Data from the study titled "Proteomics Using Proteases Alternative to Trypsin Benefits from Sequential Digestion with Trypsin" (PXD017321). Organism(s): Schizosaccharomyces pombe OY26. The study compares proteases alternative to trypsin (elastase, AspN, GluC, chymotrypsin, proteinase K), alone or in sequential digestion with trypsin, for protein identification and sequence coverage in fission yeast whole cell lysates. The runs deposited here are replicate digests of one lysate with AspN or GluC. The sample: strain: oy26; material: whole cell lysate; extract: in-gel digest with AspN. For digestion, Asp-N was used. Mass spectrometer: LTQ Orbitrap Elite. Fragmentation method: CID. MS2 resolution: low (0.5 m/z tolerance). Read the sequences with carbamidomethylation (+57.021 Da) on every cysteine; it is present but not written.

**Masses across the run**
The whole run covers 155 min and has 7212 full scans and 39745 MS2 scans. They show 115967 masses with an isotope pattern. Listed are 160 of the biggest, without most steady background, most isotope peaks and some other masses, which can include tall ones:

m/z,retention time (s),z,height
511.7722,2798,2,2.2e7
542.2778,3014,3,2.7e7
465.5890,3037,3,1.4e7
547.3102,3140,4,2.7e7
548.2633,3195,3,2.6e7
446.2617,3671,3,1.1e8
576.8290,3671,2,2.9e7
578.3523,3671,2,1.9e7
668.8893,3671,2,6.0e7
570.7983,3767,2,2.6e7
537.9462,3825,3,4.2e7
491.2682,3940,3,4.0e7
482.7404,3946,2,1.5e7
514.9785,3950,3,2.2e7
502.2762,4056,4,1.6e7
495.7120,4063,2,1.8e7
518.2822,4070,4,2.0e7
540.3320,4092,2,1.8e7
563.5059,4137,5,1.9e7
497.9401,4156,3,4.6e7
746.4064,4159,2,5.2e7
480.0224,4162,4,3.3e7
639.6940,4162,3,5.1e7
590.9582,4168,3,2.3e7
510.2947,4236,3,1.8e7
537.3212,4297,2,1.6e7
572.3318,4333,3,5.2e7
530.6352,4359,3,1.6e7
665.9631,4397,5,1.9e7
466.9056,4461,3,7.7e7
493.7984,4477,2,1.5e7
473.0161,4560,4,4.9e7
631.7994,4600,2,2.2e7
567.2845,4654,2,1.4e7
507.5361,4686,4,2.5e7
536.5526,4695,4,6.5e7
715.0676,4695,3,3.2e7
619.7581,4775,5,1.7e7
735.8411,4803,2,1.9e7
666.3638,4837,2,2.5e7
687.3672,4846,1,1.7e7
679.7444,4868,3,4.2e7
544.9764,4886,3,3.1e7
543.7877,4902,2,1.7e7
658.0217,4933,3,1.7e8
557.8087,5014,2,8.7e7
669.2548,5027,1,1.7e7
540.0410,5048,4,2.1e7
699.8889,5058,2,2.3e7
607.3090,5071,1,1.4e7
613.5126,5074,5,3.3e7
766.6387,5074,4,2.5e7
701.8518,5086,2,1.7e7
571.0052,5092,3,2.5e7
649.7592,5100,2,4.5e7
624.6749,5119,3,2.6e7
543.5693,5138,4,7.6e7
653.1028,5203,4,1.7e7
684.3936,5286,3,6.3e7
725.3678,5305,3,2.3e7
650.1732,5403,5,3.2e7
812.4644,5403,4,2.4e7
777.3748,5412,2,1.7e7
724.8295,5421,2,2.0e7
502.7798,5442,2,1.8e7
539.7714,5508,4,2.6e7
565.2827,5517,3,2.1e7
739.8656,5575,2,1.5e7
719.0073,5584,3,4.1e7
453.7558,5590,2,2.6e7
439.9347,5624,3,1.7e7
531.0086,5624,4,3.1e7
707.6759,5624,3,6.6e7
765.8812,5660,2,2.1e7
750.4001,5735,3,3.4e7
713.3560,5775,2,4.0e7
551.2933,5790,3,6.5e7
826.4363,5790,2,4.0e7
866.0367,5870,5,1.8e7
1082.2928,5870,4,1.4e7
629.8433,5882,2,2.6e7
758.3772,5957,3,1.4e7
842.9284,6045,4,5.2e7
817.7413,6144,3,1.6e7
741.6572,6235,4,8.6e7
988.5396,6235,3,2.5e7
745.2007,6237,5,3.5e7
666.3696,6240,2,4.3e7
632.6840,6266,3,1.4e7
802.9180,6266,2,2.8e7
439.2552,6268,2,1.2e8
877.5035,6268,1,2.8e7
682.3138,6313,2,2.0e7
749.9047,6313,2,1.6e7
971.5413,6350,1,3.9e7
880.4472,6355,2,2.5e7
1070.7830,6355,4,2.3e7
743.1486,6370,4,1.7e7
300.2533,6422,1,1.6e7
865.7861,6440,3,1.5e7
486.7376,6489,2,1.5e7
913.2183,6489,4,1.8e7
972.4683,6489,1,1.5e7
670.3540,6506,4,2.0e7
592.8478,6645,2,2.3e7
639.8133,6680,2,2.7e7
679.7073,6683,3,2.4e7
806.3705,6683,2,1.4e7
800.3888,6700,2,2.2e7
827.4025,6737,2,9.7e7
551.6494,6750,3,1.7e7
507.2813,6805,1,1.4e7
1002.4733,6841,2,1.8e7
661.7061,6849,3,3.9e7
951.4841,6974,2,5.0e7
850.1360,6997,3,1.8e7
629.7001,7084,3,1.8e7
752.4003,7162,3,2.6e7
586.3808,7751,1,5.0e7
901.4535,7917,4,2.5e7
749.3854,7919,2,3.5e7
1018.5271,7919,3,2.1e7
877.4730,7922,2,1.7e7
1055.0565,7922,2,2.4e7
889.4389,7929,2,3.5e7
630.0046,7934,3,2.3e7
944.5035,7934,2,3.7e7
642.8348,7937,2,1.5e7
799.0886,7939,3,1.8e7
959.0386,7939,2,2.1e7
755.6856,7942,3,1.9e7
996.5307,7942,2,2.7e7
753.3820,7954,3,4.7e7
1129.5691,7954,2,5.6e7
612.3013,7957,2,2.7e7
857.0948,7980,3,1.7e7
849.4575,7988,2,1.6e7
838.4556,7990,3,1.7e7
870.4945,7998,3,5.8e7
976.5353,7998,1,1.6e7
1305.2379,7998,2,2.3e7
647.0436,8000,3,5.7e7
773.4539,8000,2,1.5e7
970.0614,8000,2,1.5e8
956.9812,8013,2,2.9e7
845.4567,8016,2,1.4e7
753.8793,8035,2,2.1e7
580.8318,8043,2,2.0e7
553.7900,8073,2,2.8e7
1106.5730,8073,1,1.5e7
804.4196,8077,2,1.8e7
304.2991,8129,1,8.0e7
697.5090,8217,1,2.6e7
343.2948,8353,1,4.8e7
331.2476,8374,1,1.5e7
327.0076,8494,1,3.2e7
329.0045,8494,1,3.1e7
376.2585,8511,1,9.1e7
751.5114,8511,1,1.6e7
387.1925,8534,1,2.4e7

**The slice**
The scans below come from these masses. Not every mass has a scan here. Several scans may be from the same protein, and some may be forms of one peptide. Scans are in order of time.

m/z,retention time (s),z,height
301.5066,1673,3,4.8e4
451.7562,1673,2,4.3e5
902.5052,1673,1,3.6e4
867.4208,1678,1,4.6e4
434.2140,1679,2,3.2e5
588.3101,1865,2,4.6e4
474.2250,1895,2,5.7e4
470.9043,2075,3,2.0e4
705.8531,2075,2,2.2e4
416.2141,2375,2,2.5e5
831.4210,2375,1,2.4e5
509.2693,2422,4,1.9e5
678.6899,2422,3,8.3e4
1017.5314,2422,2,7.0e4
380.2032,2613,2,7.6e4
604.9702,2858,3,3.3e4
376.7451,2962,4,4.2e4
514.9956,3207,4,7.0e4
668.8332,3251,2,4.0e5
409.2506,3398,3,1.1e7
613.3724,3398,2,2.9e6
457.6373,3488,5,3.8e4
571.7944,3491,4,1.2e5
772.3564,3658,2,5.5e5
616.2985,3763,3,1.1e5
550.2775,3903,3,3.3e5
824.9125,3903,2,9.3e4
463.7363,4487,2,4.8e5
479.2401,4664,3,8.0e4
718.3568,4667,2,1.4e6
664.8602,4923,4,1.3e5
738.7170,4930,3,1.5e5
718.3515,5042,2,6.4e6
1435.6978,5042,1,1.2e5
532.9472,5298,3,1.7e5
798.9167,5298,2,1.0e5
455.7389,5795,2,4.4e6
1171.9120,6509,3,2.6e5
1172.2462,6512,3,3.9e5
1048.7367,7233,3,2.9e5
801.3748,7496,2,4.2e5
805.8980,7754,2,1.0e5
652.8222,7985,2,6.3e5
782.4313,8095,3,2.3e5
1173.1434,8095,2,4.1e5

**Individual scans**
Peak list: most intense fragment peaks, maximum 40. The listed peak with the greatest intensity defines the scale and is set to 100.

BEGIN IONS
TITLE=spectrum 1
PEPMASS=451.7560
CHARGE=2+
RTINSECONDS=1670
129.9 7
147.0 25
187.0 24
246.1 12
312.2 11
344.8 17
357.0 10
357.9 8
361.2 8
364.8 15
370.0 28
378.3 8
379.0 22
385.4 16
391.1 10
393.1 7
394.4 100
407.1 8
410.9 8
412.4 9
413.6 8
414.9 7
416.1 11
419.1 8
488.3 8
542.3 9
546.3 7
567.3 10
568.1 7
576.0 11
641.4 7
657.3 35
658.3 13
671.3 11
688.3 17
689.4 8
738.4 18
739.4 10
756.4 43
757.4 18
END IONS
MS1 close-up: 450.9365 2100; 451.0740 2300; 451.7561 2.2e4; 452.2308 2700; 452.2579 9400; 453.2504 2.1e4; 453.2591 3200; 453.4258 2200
Peaks accounted for: 147.0: y1 +Q | 246.1: y2 +V | 688.3: y6 | 344.8: y6++ | 394.4: y7++ +V | 657.3: b6 | 756.4: b7 +V | 129.9: y1-NH3 | 671.3: y6-NH3 | 738.4: b7-H2O | 187.0: a2 | 658.3: b6 M+1 | 689.4: y6 M+1 | 757.4: b7 M+1
Suggested sequence: DVARSKVQ
Conf.: 90%
Protein: Vesicle-associated membrane protein-associated protein scs2 (scs2, O60119)

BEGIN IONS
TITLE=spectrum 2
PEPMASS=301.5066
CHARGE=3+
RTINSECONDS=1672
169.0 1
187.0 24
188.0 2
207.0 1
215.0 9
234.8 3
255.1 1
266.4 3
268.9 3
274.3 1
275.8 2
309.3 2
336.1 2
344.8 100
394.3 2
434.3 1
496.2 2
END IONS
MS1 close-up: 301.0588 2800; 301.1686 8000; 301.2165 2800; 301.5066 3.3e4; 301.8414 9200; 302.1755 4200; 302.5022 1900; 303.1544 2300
Peaks accounted for: 344.8: y6++ | 215.0: b2 +DV | 187.0: a2
Suggested sequence: DVARSKVQ
Conf.: 95%
Protein: Vesicle-associated membrane protein-associated protein scs2 (scs2, O60119)

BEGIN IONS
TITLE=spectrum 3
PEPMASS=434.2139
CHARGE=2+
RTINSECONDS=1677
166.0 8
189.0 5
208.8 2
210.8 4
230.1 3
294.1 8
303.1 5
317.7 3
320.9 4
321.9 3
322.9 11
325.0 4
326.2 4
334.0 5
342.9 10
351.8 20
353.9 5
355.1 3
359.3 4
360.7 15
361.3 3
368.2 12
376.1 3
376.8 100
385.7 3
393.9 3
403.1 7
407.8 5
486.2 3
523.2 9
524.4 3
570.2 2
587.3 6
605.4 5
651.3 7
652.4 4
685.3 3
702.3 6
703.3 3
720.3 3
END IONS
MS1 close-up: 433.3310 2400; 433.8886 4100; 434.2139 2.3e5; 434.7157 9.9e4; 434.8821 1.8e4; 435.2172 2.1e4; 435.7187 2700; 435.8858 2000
Peaks accounted for: 166.0: y1 +F | 523.2: y4 +KND | 651.3: y5 +K | 376.8: y6++ +T | 587.3: b5 | 294.1: b5++ | 702.3: b6 +D | 351.8: b6++ | 570.2: b5-NH3 | 685.3: b6-NH3 | 189.0: a2 | 368.2: y6-H2O++ or y6-NH3++ | 652.4: y5 M+1 | 703.3: b6 M+1
Suggested sequence: DTKKNDF
Conf.: 99%
Protein: Vesicle-associated membrane protein-associated protein scs2 (scs2, O60119)

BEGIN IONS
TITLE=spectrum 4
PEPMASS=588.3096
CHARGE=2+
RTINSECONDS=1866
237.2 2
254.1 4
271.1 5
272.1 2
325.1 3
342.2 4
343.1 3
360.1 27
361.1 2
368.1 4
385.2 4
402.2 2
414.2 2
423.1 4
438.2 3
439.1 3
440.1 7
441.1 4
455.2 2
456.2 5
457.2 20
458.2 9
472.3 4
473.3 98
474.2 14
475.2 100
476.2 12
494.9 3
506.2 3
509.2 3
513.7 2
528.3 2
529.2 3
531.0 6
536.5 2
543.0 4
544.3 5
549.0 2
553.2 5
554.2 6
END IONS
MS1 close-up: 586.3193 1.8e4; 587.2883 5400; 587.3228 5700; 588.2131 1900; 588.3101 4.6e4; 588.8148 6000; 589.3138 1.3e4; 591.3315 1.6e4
Peaks accounted for: -
Suggested sequence: no reliable match

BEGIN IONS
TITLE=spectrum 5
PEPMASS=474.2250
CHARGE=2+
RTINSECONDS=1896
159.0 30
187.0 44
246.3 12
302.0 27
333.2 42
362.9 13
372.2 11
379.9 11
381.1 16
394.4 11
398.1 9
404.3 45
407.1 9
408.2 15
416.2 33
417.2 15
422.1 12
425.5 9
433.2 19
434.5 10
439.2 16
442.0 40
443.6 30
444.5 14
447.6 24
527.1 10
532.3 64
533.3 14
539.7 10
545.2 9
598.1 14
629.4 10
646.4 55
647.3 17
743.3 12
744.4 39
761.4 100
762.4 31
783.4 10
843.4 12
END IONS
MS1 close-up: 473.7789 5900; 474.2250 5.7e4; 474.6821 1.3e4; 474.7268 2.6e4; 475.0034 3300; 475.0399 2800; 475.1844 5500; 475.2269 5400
Peaks accounted for: 246.3: y2 +VK | 333.2: y3 +S | 404.3: y4 +A | 532.3: y6 +GA | 646.4: y7 +N | 761.4: y8 +D | 187.0: b2 +DA | 302.0: b3 +D | 416.2: b4 +N | 629.4: y7-NH3 | 744.4: y8-NH3 | 398.1: b4-H2O | 527.1: b6-NH3 | 783.4: b9-H2O | 159.0: a2 | 533.3: y6 M+1 | 647.3: y7 M+1 | 762.4: y8 M+1
Suggested sequence: DADNGAASVK
Conf.: 99%
Protein: Vesicle-associated membrane protein-associated protein scs2 (scs2, O60119)

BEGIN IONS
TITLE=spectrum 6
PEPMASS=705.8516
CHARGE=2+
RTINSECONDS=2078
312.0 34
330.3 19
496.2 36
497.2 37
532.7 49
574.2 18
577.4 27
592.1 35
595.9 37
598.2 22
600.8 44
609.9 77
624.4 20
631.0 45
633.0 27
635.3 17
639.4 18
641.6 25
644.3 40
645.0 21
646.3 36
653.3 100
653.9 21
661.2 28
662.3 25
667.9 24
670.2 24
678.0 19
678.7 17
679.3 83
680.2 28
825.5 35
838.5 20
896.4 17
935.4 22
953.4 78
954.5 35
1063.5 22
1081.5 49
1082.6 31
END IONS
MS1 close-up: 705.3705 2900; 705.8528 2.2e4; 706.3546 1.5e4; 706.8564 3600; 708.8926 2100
Peaks accounted for: 825.5: y9 | 896.4: y10 +A | 953.4: y11 +G | 1081.5: y12 +Q | 598.2: y13++ +L | 641.6: y14++ +S | 609.9: b13++ | 653.3: b14++ +S | 312.0: b3-H2O | 497.2: b5-H2O | 330.3: y3 or b3 | 935.4: b10-H2O or y11-H2O | 1063.5: b12-H2O or y12-H2O | 954.5: y11 M+1 | 1082.6: y12 M+1
Suggested sequence: ESLQGAKPAAGAHSS
Conf.: 99%
Protein: Vesicle-associated membrane protein-associated protein scs2 (scs2, O60119)

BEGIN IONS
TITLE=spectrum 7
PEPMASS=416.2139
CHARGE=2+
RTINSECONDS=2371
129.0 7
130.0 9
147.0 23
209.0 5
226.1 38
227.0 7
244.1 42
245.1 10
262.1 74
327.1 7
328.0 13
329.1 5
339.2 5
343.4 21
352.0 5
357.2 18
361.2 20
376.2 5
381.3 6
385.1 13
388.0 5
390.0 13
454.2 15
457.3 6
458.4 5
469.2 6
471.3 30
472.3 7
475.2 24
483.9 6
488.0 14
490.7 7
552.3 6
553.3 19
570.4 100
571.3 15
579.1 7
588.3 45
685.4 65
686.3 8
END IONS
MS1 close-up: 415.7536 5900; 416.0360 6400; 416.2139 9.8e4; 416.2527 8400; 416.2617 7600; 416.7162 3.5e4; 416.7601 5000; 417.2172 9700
Peaks accounted for: 147.0: y1 +Q | 262.1: y2 +D | 361.2: y3 +V | 475.2: y4 +N | 588.3: y5 +I | 244.1: b2 +DK | 357.2: b3 +I | 471.3: b4 +N | 570.4: b5 +V | 685.4: b6 +D | 343.4: b6++ | 129.0: y1-H2O | 457.3: y4-H2O | 226.1: b2-H2O | 339.2: b3-H2O | 454.2: b4-NH3 | 552.3: b5-H2O | 553.3: b5-NH3 | 472.3: b4 M+1 | 686.3: b6 M+1
Suggested sequence: DKINVDQ
Conf.: 99%
Protein: Small ribosomal subunit protein eS17B (rps1702, Q9P7J6)

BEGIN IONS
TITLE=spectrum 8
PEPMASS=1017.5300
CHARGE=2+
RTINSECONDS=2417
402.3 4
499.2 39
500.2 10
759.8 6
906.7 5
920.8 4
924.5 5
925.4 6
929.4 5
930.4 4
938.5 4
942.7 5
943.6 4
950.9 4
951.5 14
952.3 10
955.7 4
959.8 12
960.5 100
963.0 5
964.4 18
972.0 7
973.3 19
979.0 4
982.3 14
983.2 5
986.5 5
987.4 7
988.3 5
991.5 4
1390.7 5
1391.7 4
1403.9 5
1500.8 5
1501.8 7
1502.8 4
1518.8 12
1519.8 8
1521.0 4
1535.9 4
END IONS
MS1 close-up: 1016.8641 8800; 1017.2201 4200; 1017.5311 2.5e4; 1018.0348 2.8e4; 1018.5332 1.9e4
Peaks accounted for: 402.3: y4 | 499.2: y5 +P | 960.5: y16++ | 1535.9: b12 | 973.3: b16++ | 925.4: y9-H2O | 1390.7: b11-NH3 | 1518.8: b12-NH3 | 500.2: y5 M+1 | 1391.7: b11-NH3 M+1 | 1519.8: b12-NH3 M+1
Suggested sequence: DRKIRCVYSTKQPPQSA
Conf.: 90%
Protein: Vesicle-associated membrane protein-associated protein scs2 (scs2, O60119)

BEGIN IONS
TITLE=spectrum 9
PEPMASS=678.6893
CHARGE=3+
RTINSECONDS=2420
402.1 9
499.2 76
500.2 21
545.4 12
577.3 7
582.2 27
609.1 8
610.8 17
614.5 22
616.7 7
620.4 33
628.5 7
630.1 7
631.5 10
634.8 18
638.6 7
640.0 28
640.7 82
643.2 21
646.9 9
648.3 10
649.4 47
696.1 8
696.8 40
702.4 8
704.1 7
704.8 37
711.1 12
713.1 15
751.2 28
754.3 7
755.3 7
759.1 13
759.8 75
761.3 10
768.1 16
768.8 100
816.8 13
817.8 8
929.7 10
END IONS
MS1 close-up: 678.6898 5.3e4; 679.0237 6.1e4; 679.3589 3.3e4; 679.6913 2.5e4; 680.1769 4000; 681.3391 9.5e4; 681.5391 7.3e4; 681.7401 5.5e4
Peaks accounted for: 402.1: y4 | 499.2: y5 +P | 755.3: y7 +KQ | 761.3: y13++ | 704.8: b11++ | 768.8: b12++ +Q | 816.8: b13++ +P | 929.7: b15++ +PQ | 620.4: b15+++ | 649.4: b16+++ +S | 631.5: b10-H2O++ | 640.7: b10++ or y16+++ | 500.2: y5 M+1
Suggested sequence: DRKIRCVYSTKQPPQSA
Conf.: 90%
Protein: Vesicle-associated membrane protein-associated protein scs2 (scs2, O60119)

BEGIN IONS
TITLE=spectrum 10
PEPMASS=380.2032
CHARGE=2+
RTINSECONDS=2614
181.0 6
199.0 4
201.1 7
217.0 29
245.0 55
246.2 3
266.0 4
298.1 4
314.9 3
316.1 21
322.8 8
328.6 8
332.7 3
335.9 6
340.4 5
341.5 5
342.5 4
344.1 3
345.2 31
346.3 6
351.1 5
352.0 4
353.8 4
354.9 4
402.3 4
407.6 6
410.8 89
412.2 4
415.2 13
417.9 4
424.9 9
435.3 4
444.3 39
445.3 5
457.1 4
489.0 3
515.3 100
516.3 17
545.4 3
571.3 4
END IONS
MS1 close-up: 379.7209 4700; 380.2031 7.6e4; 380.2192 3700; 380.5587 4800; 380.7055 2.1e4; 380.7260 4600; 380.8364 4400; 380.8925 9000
Peaks accounted for: -
Suggested sequence: not identified

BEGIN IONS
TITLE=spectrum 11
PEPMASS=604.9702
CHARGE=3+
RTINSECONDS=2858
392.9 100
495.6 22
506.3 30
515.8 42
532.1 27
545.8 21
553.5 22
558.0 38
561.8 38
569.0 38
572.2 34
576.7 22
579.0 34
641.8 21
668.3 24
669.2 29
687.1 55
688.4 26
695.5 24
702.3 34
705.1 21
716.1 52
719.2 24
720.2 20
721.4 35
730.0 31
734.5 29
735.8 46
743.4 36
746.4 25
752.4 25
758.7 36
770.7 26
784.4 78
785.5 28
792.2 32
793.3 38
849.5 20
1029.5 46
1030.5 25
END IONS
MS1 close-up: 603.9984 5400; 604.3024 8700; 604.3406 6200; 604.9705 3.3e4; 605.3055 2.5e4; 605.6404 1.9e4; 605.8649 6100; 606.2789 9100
Peaks accounted for: -
Suggested sequence: unknown

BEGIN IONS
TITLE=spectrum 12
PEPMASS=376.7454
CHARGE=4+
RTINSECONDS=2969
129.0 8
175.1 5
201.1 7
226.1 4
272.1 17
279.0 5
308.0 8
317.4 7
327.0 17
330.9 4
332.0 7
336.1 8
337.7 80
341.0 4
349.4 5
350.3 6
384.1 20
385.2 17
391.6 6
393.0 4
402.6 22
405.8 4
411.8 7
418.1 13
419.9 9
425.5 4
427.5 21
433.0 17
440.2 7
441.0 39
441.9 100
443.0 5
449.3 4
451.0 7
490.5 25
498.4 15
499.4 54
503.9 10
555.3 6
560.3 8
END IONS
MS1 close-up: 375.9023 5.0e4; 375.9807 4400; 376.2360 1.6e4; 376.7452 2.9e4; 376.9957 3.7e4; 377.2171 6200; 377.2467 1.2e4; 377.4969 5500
Peaks accounted for: -
Suggested sequence: none found

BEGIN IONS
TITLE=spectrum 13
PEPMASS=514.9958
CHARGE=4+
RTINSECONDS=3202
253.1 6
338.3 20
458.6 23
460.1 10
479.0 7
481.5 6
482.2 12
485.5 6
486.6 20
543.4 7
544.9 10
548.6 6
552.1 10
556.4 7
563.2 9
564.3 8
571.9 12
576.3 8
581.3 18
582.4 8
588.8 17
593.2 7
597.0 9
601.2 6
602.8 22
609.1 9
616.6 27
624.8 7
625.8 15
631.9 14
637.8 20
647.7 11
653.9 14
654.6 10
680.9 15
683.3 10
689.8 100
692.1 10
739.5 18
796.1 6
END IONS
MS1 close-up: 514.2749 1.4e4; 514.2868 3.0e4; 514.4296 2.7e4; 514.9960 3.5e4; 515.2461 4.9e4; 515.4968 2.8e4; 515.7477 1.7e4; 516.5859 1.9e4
Peaks accounted for: 338.3: y5++ | 588.8: y9++ | 653.9: y10++ +M | 689.8: y11++ +A | 253.1: b2 +DH | 581.3: b5 +TNL | 692.1: b12++ | 460.1: y11+++ or y7++ | 582.4: b5 M+1
Suggested sequence: DHTNLVAMTRNEARYHE
Conf.: 99%
Protein: tRNA threonylcarbamoyladenosine dehydratase (tcd1, O13861)

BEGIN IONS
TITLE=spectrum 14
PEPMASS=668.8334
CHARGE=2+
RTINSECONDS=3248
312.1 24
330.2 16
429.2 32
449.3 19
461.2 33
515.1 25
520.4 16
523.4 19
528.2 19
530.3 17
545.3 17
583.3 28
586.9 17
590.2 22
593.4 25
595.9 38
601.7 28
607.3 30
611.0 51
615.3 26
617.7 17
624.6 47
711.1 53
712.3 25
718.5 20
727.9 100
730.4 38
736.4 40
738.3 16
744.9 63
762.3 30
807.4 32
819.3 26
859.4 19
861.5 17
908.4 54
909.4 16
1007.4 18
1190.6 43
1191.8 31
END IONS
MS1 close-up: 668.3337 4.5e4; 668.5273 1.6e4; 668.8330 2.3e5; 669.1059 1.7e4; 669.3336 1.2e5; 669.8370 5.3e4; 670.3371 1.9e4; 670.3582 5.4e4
Peaks accounted for: 449.3: y5 | 520.4: y6 +A | 607.3: y7 +S | 736.4: y8 +E | 807.4: y9 +A | 908.4: y10 +T | 1007.4: y11 +V | 330.2: b3 +DTI | 429.2: b4 +V | 530.3: b5 +T | 730.4: b7 +AE | 1190.6: b12 | 595.9: b12++ | 624.6: b13++ +G | 312.1: b3-H2O | 583.3: b6-H2O | 909.4: y10 M+1 | 1191.8: b12 M+1
Suggested sequence: DTIVTAESASSKGA
Conf.: 99%
Protein: Vesicle-associated membrane protein-associated protein scs2 (scs2, O60119)

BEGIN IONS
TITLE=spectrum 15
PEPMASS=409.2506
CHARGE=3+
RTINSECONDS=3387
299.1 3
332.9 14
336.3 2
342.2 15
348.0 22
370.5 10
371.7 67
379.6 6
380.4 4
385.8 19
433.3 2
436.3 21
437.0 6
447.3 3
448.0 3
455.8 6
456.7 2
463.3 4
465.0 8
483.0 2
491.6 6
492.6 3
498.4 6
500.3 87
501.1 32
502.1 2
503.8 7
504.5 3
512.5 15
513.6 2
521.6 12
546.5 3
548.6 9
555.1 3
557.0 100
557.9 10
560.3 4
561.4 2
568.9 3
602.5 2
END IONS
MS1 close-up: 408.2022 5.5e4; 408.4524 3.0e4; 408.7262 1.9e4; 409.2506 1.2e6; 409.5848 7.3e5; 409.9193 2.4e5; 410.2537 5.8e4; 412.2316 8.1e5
Peaks accounted for: 602.5: y5 | 436.3: y7++ +RI | 500.3: y8++ +K | 557.0: y9++ +L | 371.7: y9+++ | 512.5: b8++ | 342.2: b8+++
Suggested sequence: [Acetyl]-ALKRINRELA
Conf.: 99%
Protein: Ubiquitin-conjugating enzyme E2 4 (ubc4, P46595)

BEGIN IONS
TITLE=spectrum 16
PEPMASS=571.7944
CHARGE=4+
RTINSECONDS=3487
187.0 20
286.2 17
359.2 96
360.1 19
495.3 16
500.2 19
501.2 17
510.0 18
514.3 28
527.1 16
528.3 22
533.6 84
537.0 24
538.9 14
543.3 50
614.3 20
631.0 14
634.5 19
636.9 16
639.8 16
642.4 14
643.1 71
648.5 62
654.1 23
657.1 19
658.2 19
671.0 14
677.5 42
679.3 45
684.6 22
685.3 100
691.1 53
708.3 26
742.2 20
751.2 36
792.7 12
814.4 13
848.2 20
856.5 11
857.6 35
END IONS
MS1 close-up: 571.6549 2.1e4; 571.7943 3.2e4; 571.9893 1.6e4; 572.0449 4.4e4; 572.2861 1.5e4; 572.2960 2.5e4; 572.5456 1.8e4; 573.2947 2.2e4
Peaks accounted for: 359.2: y3 +PSR | 286.2: y5++ +PD | 634.5: y11++ | 708.3: y12++ +F | 691.1: y18+++ | 685.3: b12++ | 814.4: b14++ +EE | 543.3: b14+++ | 857.6: b15++ +S | 187.0: a2 | 360.1: y3 M+1
Suggested sequence: DVQTGKKLFTLHEESPDPSR
Conf.: 99%
Protein: Transcriptional repressor tup11 (tup11, Q09715)

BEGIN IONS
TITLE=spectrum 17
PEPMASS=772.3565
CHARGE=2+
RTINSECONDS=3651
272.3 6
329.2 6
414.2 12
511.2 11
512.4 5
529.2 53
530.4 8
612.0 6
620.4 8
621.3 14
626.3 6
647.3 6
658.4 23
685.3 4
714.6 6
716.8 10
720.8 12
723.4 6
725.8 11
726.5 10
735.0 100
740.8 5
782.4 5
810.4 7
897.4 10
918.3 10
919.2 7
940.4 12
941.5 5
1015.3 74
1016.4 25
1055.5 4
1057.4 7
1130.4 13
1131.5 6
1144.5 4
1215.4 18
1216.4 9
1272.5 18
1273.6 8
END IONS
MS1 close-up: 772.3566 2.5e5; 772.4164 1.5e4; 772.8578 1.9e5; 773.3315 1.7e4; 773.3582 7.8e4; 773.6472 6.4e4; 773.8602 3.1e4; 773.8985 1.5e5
Peaks accounted for: 272.3: y3 +PVG | 329.2: y4 +G | 647.3: y7 +CSA | 918.3: y10 +PSS | 1015.3: y11 +P | 1130.4: y12 +D | 658.4: y14++ +GK | 414.2: b4 | 529.2: b5 +D | 626.3: b6 +P | 723.4: b7 +P | 810.4: b8 +S | 897.4: b9 +S | 1057.4: b10 +C | 1144.5: b11 +S | 1215.4: b12 +A | 1272.5: b13 +G | 685.3: b14++ +P | 735.0: b15++ +V | 511.2: b5-H2O | 782.4: a8 | 530.4: b5 M+1 | 919.2: y10 M+1 | 1016.4: y11 M+1 | 1131.5: y12 M+1 | 1216.4: b12 M+1 | 1273.6: b13 M+1
Suggested sequence: DLGKDPPSSCSAGPVG
Conf.: 99%
Protein: Ubiquitin-conjugating enzyme E2 4 (ubc4, P46595)

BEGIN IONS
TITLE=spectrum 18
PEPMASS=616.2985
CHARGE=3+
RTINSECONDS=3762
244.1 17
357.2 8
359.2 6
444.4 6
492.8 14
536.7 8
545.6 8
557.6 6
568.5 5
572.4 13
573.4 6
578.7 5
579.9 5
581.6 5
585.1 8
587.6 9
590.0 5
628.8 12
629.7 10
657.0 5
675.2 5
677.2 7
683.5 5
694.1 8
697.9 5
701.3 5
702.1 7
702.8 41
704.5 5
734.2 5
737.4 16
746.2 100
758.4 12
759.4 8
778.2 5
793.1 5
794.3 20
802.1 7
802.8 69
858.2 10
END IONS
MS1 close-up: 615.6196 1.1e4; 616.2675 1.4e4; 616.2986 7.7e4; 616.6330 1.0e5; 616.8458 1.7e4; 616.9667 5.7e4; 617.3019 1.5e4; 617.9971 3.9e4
Peaks accounted for: 359.2: y3 +PEN | 701.3: y6 +VDK | 758.4: y7 +G | 492.8: y9++ +PE | 628.8: y12++ +GKS | 702.8: y13++ +F | 746.2: y14++ +S | 802.8: y15++ +L | 357.2: b3 +DQL | 545.6: b10++ | 858.2: b16++ | 585.1: y5-NH3
Suggested sequence: DQLSFGKSPEGVDKPEN
Conf.: 99%
Protein: TPR repeat-containing protein C19B12.01 (SPAC19B12.01, O36033)

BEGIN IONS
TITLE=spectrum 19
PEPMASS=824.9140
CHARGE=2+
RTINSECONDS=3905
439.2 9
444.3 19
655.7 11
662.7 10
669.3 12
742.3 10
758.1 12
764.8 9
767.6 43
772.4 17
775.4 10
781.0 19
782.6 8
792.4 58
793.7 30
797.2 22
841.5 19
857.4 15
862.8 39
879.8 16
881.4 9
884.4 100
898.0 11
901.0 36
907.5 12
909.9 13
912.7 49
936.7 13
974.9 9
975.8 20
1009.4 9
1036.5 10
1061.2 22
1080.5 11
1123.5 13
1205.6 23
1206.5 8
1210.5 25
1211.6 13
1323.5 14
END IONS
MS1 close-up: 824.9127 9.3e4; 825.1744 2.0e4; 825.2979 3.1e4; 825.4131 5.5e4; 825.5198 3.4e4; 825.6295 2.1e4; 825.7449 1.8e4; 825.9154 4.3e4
Peaks accounted for: 444.3: y4 | 792.4: y7 +PNH | 907.5: y8 +D | 1036.5: y9 +E | 1123.5: y10 +S | 1210.5: y11 +S | 1323.5: y12 +L | 767.6: y14++ +PI | 439.2: b4 | 742.3: b7 +SSE | 857.4: b8 +D | 1205.6: b11 +PNH | 775.4: y7-NH3 | 1206.5: b11 M+1 | 1211.6: y11 M+1
Suggested sequence: DPILSSEDPNHPSKL
Conf.: 99%
Protein: TPR repeat-containing protein C19B12.01 (SPAC19B12.01, O36033)

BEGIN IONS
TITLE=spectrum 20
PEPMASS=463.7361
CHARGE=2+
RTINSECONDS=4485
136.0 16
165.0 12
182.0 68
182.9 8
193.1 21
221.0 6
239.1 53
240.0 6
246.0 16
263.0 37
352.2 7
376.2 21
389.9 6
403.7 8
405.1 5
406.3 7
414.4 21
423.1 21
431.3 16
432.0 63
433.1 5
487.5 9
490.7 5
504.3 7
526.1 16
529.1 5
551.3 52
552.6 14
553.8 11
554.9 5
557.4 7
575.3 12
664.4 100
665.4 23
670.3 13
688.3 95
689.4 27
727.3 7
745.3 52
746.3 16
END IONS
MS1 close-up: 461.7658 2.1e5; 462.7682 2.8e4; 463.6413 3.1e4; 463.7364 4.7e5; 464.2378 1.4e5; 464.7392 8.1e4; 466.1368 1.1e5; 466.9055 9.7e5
Peaks accounted for: 182.0: y1 +Y | 239.1: y2 +G | 352.2: y3 +L | 423.1: y4 +A | 551.3: y5 +K | 664.4: y6 +L | 406.3: y7++ +M[Oxidation] | 263.0: b2 +DM[Oxidation] | 376.2: b3 +L | 504.3: b4 +K | 575.3: b5 +A | 688.3: b6 +L | 745.3: b7 +G | 165.0: y1-NH3 | 221.0: y2-H2O | 405.1: y4-H2O | 246.0: b2-NH3 | 670.3: b6-H2O | 727.3: b7-H2O | 136.0: Imm-Y | 665.4: y6 M+1 | 689.4: b6 M+1 | 746.3: b7 M+1
Suggested sequence: DM[Oxidation]LKALGY
Conf.: 99%
Protein: Small ribosomal subunit protein eS17B (rps1702, Q9P7J6)

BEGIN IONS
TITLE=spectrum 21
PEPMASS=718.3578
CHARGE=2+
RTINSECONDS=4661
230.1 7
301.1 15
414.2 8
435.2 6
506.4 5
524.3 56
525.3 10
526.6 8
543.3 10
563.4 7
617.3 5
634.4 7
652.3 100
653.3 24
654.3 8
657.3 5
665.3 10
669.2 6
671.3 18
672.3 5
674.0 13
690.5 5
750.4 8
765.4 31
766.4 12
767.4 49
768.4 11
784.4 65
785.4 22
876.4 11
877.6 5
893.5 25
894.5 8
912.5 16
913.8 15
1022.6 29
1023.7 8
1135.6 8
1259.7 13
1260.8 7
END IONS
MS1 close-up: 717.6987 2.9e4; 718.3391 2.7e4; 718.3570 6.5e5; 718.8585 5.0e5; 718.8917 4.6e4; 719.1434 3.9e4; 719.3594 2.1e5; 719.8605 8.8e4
Peaks accounted for: 524.3: y5 | 652.3: y6 +K | 765.4: y7 +I | 893.5: y8 +Q | 1022.6: y9 +E | 1135.6: y10 +L | 230.1: b2 +DN | 301.1: b3 +A | 414.2: b4 +L | 543.3: b5 +E | 671.3: b6 +Q | 784.4: b7 +I | 912.5: b8 +K | 1259.7: b11 +PSY | 674.0: b12++ +S | 634.4: y6-H2O | 876.4: y8-NH3 | 767.4: b7-NH3 | 672.3: b6 M+1 | 768.4: b7-NH3 M+1 | 785.4: b7 M+1 | 877.6: y8-NH3 M+1 | 1023.7: y9 M+1 | 1260.8: b11 M+1
Suggested sequence: DNALEQIKPSYSA
Conf.: 99%
Protein: Vesicle-associated membrane protein-associated protein scs2 (scs2, O60119)

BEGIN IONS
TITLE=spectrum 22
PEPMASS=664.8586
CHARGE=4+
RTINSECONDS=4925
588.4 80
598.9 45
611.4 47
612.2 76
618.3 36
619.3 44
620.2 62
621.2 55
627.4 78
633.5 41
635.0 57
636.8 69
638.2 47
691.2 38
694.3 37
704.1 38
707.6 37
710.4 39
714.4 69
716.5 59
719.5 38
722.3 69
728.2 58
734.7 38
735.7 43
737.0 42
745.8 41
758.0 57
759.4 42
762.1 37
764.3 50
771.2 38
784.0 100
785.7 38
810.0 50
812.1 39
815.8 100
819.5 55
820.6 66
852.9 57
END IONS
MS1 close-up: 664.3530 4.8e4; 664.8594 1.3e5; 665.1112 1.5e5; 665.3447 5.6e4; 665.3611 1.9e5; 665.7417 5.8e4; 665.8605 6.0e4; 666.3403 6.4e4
Peaks accounted for: -
Suggested sequence: not identified

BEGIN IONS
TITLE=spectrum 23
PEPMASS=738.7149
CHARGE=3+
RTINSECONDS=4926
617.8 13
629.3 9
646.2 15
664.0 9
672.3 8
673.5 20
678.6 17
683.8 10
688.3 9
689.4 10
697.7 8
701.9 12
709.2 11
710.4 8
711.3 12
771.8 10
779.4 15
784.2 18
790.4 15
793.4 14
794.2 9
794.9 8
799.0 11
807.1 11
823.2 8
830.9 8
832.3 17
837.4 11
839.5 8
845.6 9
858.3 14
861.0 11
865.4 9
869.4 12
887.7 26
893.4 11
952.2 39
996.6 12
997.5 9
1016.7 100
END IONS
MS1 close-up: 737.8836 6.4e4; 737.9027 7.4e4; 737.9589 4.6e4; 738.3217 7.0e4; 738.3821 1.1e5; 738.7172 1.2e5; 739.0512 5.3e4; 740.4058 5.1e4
Peaks accounted for: 869.4: y7 | 996.6: b9 | 793.4: b15++ | 887.7: b17++ +ST | 952.2: b18++ +E | 1016.7: b19++ +E | 997.5: b9 M+1
Suggested sequence: VAIENKEVLFGGSLKSTEEY isolated at M+1
Conf.: 98%
Protein: TPR repeat-containing protein C19B12.01 (SPAC19B12.01, O36033)

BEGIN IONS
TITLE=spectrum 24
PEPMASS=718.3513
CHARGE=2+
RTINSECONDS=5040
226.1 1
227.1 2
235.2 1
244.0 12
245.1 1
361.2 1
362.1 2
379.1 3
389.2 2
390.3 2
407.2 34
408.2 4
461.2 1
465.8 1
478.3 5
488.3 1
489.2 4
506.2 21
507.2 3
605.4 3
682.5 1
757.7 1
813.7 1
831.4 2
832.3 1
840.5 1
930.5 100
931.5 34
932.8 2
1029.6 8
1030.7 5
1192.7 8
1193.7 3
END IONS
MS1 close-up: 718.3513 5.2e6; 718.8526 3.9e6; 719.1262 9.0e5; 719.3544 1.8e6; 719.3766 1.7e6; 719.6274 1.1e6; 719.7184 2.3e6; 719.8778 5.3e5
Peaks accounted for: 605.4: y5 | 930.5: y8 +PEV | 1029.6: y9 +V | 1192.7: y10 +Y | 244.0: b2 +DQ | 407.2: b3 +Y | 506.2: b4 +V | 831.4: b7 +PEV | 227.1: b2-NH3 | 389.2: b3-H2O | 488.3: b4-H2O | 489.2: b4-NH3 | 379.1: a3 | 478.3: a4 | 408.2: b3 M+1 | 507.2: b4 M+1 | 832.3: b7 M+1 | 931.5: y8 M+1 | 1030.7: y9 M+1 | 1193.7: y10 M+1
Suggested sequence: DQYVPEVSELEK
Conf.: 90%
Protein: Small ribosomal subunit protein eS17B (rps1702, Q9P7J6)

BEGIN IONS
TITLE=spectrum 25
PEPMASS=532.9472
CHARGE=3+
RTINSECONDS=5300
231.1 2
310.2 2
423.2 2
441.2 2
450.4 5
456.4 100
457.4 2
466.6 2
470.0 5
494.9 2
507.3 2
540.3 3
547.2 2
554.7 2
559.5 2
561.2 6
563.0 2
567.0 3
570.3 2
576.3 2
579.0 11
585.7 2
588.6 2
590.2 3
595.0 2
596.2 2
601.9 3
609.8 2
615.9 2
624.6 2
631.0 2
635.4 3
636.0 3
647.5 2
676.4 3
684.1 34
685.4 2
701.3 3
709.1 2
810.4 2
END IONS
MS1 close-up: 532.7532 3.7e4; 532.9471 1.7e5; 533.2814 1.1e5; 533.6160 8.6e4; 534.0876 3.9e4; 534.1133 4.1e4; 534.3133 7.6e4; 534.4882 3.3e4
Peaks accounted for: 579.0: y10++ | 635.4: y11++ +L | 684.1: y12++ +P | 456.4: y12+++ | 231.1: b2 +DD | 441.2: b4 +PL | 540.3: b5 +V | 701.3: y6-NH3
Suggested sequence: DDPLVPEIAHVYKT
Conf.: 90%
Protein: Ubiquitin-conjugating enzyme E2 4 (ubc4, P46595)

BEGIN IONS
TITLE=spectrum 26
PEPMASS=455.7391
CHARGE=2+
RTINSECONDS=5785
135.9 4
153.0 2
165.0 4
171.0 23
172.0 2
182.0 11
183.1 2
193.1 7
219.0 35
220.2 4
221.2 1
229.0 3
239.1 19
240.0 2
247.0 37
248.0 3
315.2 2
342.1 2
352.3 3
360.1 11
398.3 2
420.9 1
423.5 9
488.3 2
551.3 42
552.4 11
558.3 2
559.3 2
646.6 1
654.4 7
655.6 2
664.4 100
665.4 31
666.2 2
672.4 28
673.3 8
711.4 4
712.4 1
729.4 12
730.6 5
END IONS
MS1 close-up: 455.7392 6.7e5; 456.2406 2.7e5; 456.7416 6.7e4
Relative to scan 20, the neutral mass is about 15.99 Da lighter. The peaks in common include that scan's y1, y2, y3, y5 and y6. Shifted by that mass: scan 20's b2 to 247.0, b3 to 360.1, b5 to 559.3, b6 to 672.4, b7 to 729.4.
Peaks accounted for: 182.0: y1 +Y | 239.1: y2 +G | 352.3: y3 +L | 551.3: y5 +KA | 664.4: y6 +L | 247.0: b2 +DM | 360.1: b3 +L | 559.3: b5 +KA | 672.4: b6 +L | 729.4: b7 +G | 229.0: b2-H2O | 654.4: b6-H2O | 711.4: b7-H2O | 219.0: a2 | 552.4: y5 M+1 | 665.4: y6 M+1 | 673.3: b6 M+1
Suggested sequence: DMLKALGY
Conf.: 99%
Protein: Small ribosomal subunit protein eS17B (rps1702, Q9P7J6)

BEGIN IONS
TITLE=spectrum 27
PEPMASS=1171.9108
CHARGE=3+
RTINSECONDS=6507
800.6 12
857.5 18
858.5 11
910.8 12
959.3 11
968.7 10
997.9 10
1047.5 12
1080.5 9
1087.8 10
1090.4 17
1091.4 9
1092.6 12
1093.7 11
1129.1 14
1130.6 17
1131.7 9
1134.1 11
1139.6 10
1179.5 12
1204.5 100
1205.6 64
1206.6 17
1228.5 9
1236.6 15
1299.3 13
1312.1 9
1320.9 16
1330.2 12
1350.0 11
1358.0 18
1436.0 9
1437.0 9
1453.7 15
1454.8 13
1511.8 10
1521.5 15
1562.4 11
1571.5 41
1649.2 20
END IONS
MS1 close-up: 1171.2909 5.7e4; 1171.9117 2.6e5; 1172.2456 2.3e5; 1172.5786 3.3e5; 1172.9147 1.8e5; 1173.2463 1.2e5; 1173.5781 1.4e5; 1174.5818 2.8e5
Peaks accounted for: 800.6: y9 | 857.5: y10 +G | 1130.6: y13 +SSV | 1090.4: b10 | 1204.5: b11 +N | 1511.8: b31-H2O++ | 858.5: y10 M+1 | 1091.4: b10 M+1 | 1131.7: y13 M+1 | 1205.6: b11 M+1
Suggested sequence: DKQVENTSTSNPPVSVEGSENLASSVGGPTAVGVSL
Conf.: 60%
Protein: Vesicle-associated membrane protein-associated protein scs2 (scs2, O60119), if the peptide is right

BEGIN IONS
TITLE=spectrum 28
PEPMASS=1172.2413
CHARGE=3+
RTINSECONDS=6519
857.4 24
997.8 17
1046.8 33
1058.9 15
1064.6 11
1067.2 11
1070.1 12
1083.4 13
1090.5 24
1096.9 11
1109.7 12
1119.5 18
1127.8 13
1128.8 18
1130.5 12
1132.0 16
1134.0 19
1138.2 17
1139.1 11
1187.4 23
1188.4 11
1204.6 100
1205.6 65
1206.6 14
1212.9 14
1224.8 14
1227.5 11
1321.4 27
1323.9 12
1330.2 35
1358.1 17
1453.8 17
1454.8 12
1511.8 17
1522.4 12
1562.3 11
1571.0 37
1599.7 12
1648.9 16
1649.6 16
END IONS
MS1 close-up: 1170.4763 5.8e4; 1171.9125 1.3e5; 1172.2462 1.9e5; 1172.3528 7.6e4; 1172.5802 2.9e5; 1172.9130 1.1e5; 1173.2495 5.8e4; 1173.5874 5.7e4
Peaks accounted for: 857.4: y10 | 1130.5: y13 +SSV | 1358.1: b27++ | 1571.0: b32++ | 1599.7: b33++ +G | 1648.9: b34++ +V
Suggested sequence: DKQVEN[Deamidated]TSTSNPPVSVEGSENLASSVGGPTAVGVSL
Conf.: 15%
Could also be: DKQVENTSTSNPPVSVEGSEN[Deamidated]LASSVGGPTAVGVSL [15%]; DKQVENTSTSN[Deamidated]PPVSVEGSENLASSVGGPTAVGVSL [15%]; DKQ[Deamidated]VENTSTSNPPVSVEGSENLASSVGGPTAVGVSL [10%]
Localization is not certain.
Protein: Vesicle-associated membrane protein-associated protein scs2 (scs2, O60119), if the peptide is right

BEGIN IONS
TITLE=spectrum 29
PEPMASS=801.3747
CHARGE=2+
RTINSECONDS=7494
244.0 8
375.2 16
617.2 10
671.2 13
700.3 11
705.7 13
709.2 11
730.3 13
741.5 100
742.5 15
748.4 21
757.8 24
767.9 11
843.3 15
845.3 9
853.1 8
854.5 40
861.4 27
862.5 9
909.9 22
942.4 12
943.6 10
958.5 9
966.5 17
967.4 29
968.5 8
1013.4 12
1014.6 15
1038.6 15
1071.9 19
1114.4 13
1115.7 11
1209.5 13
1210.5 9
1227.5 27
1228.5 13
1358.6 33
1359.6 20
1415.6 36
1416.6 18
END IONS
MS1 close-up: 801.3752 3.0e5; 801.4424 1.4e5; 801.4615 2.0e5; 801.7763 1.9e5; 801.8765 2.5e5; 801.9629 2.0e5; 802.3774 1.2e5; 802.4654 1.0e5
Peaks accounted for: 244.0: y3 +GPA | 375.2: y4 +M | 942.4: b7 | 1013.4: b8 +A | 1114.4: b9 +T | 1227.5: b10 +I | 1358.6: b11 +M | 1415.6: b12 +G | 1209.5: b10-H2O | 1228.5: b10 M+1 | 1359.6: b11 M+1 | 1416.6: b12 M+1
Suggested sequence: DDLFHWQATIMGPA
Conf.: 90%
Protein: Ubiquitin-conjugating enzyme E2 4 (ubc4, P46595)

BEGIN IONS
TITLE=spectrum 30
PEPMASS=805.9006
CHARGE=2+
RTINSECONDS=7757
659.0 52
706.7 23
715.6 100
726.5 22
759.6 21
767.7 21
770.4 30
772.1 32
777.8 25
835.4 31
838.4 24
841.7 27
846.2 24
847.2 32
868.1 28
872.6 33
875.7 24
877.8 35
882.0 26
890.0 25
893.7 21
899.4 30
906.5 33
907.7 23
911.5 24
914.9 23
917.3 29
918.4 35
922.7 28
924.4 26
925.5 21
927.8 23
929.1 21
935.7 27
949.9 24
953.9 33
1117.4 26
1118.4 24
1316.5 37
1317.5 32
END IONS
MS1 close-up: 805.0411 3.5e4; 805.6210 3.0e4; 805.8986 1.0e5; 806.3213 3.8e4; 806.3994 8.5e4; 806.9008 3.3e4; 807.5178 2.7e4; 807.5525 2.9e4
Peaks accounted for: 924.4: y8 | 1117.4: b11 | 1316.5: b13 +KA | 659.0: b13++ | 715.6: b14++ +L | 1317.5: b13 M+1
Suggested sequence: DWGSAAVEMGLKALY
Conf.: 30%
Protein: 6,7-dimethyl-8-ribityllumazine synthase (rib4, Q9UUB1), if the peptide is right

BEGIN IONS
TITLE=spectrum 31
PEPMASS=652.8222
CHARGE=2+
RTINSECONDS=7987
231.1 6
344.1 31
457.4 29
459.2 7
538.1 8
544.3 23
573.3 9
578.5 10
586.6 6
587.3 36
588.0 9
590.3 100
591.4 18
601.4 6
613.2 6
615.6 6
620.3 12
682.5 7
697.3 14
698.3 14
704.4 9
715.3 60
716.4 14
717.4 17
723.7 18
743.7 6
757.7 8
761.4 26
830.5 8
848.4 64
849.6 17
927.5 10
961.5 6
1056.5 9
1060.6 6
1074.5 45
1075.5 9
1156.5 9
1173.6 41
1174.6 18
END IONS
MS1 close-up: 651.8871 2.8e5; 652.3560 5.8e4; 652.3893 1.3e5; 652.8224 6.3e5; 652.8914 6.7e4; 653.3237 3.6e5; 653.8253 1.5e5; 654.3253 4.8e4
Peaks accounted for: 590.3: y5 | 704.4: y6 +N | 761.4: y7 +G | 848.4: y8 +S | 961.5: y9 +L | 344.1: b3 +DDL | 457.4: b4 +L | 544.3: b5 +S | 601.4: b6 +G | 715.3: b7 +N | 927.5: b9 +PD | 1173.6: b11 +FV | 830.5: y8-H2O | 697.3: b7-H2O | 1056.5: b10-H2O | 1156.5: b11-NH3 | 573.3: a6 or y5-NH3 | 1074.5: b10 or y10 | 591.4: y5 M+1 | 716.4: b7 M+1 | 849.6: y8 M+1 | 1174.6: b11 M+1
Suggested sequence: DDLLSGNPDFVI
Conf.: 98%
Protein: tRNA threonylcarbamoyladenosine dehydratase (tcd1, O13861)

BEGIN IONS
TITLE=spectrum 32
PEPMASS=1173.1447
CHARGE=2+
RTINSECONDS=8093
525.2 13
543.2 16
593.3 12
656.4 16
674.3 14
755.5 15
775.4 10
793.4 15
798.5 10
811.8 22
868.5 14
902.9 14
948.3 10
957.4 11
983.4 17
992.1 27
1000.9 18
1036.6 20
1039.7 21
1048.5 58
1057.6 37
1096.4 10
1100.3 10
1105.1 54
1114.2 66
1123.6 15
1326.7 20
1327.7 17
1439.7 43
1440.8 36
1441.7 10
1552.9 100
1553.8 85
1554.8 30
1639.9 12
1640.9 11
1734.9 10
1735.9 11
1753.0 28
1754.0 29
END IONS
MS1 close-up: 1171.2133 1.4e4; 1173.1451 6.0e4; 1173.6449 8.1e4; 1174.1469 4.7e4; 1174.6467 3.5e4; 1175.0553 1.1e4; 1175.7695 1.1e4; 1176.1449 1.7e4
Peaks accounted for: 593.3: y5 | 793.4: y7 +SI | 798.5: b7 | 1326.7: b12 | 1439.7: b13 +L | 1552.9: b14 +L | 1639.9: b15 +S | 1753.0: b16 +I | 775.4: y7-H2O | 1734.9: b16-H2O | 1327.7: b12 M+1 | 1440.8: b13 M+1 | 1553.8: b14 M+1 | 1640.9: b15 M+1 | 1754.0: b16 M+1
Suggested sequence: DQWSPALTISKVLLSICSLLT
Conf.: 90%
Protein: Ubiquitin-conjugating enzyme E2 4 (ubc4, P46595)

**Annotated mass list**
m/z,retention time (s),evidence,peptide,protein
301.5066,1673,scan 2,DVARSKVQ,scs2
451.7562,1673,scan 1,DVARSKVQ,scs2
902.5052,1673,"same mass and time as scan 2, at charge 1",DVARSKVQ,scs2
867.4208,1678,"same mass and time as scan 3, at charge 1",DTKKNDF,scs2
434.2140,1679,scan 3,DTKKNDF,scs2
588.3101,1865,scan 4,unlabelled,-
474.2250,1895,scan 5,DADNGAASVK,scs2
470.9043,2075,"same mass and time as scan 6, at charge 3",ESLQGAKPAAGAHSS,scs2
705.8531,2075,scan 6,ESLQGAKPAAGAHSS,scs2
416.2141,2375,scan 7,DKINVDQ,rps1702
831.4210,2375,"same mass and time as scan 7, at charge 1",DKINVDQ,rps1702
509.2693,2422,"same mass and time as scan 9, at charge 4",DRKIRCVYSTKQPPQSA,scs2
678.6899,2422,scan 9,DRKIRCVYSTKQPPQSA,scs2
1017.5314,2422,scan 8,DRKIRCVYSTKQPPQSA,scs2
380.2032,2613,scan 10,unlabelled,-
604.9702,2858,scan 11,unlabelled,-
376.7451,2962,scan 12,unlabelled,-
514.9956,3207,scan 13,DHTNLVAMTRNEARYHE,tcd1
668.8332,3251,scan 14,DTIVTAESASSKGA,scs2
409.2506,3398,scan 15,[Acetyl]-ALKRINRELA,ubc4
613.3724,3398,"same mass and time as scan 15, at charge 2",[Acetyl]-ALKRINRELA,ubc4
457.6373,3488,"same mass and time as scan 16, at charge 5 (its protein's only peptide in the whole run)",DVQTGKKLFTLHEESPDPSR,tup11 (rests on one peptide)
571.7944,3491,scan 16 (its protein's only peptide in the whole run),DVQTGKKLFTLHEESPDPSR,tup11 (rests on one peptide)
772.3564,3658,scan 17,DLGKDPPSSCSAGPVG,ubc4
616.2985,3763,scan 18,DQLSFGKSPEGVDKPEN,SPAC19B12.01
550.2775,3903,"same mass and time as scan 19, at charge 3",DPILSSEDPNHPSKL,SPAC19B12.01
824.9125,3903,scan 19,DPILSSEDPNHPSKL,SPAC19B12.01
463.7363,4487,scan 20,DM[Oxidation]LKALGY,rps1702
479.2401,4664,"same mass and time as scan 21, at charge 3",DNALEQIKPSYSA,scs2
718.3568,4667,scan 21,DNALEQIKPSYSA,scs2
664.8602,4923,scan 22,unlabelled,-
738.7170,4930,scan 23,VAIENKEVLFGGSLKSTEEY isolated at M+1,SPAC19B12.01
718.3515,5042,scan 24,DQYVPEVSELEK,rps1702
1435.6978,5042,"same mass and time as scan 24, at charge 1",DQYVPEVSELEK,rps1702
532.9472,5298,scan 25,DDPLVPEIAHVYKT,ubc4
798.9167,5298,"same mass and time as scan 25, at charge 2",DDPLVPEIAHVYKT,ubc4
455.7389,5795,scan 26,DMLKALGY,rps1702
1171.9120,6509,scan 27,DKQVENTSTSNPPVSVEGSENLASSVGGPTAVGVSL (uncertain),"scs2, if the peptide is right"
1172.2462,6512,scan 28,DKQVEN[Deamidated]TSTSNPPVSVEGSENLASSVGGPTAVGVSL (only a guess),"scs2, if the peptide is right"
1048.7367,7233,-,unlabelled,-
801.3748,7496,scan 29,DDLFHWQATIMGPA,ubc4
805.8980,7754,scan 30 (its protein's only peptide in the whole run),DWGSAAVEMGLKALY (only a guess),"rib4, if the peptide is right (rests on one peptide)"
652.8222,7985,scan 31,DDLLSGNPDFVI,tcd1
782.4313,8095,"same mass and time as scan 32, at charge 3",DQWSPALTISKVLLSICSLLT,ubc4
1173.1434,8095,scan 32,DQWSPALTISKVLLSICSLLT,ubc4

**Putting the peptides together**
- Scans 1, 2, 3, 5, 6, 8, 9, 14 and 21: 7 peptides of Vesicle-associated membrane protein-associated protein scs2 (scs2, O60119). These scans cover residues 117-133, 217-248, 290-296 and 320-347 of its 383 residues. Scans 27 and 28 may belong here too.
- Scans 7, 20, 24 and 26: 3 peptides of Small ribosomal subunit protein eS17B (rps1702, Q9P7J6). These scans cover residues 82-100 and 104-111 of its 132 residues.
- Scans 13 and 31: 2 peptides of tRNA threonylcarbamoyladenosine dehydratase (tcd1, O13861). These scans cover residues 194-205 and 416-432 of its 468 residues.
- Scans 15, 17, 25, 29 and 32: 5 peptides of Ubiquitin-conjugating enzyme E2 4 (ubc4, P46595). These scans cover residues 2-41, 91-111 and 116-129 of its 147 residues.
- Scans 18, 19 and 23: 3 peptides of TPR repeat-containing protein C19B12.01 (SPAC19B12.01, O36033). These scans cover residues 2-21, 287-301 and 381-397 of its 817 residues.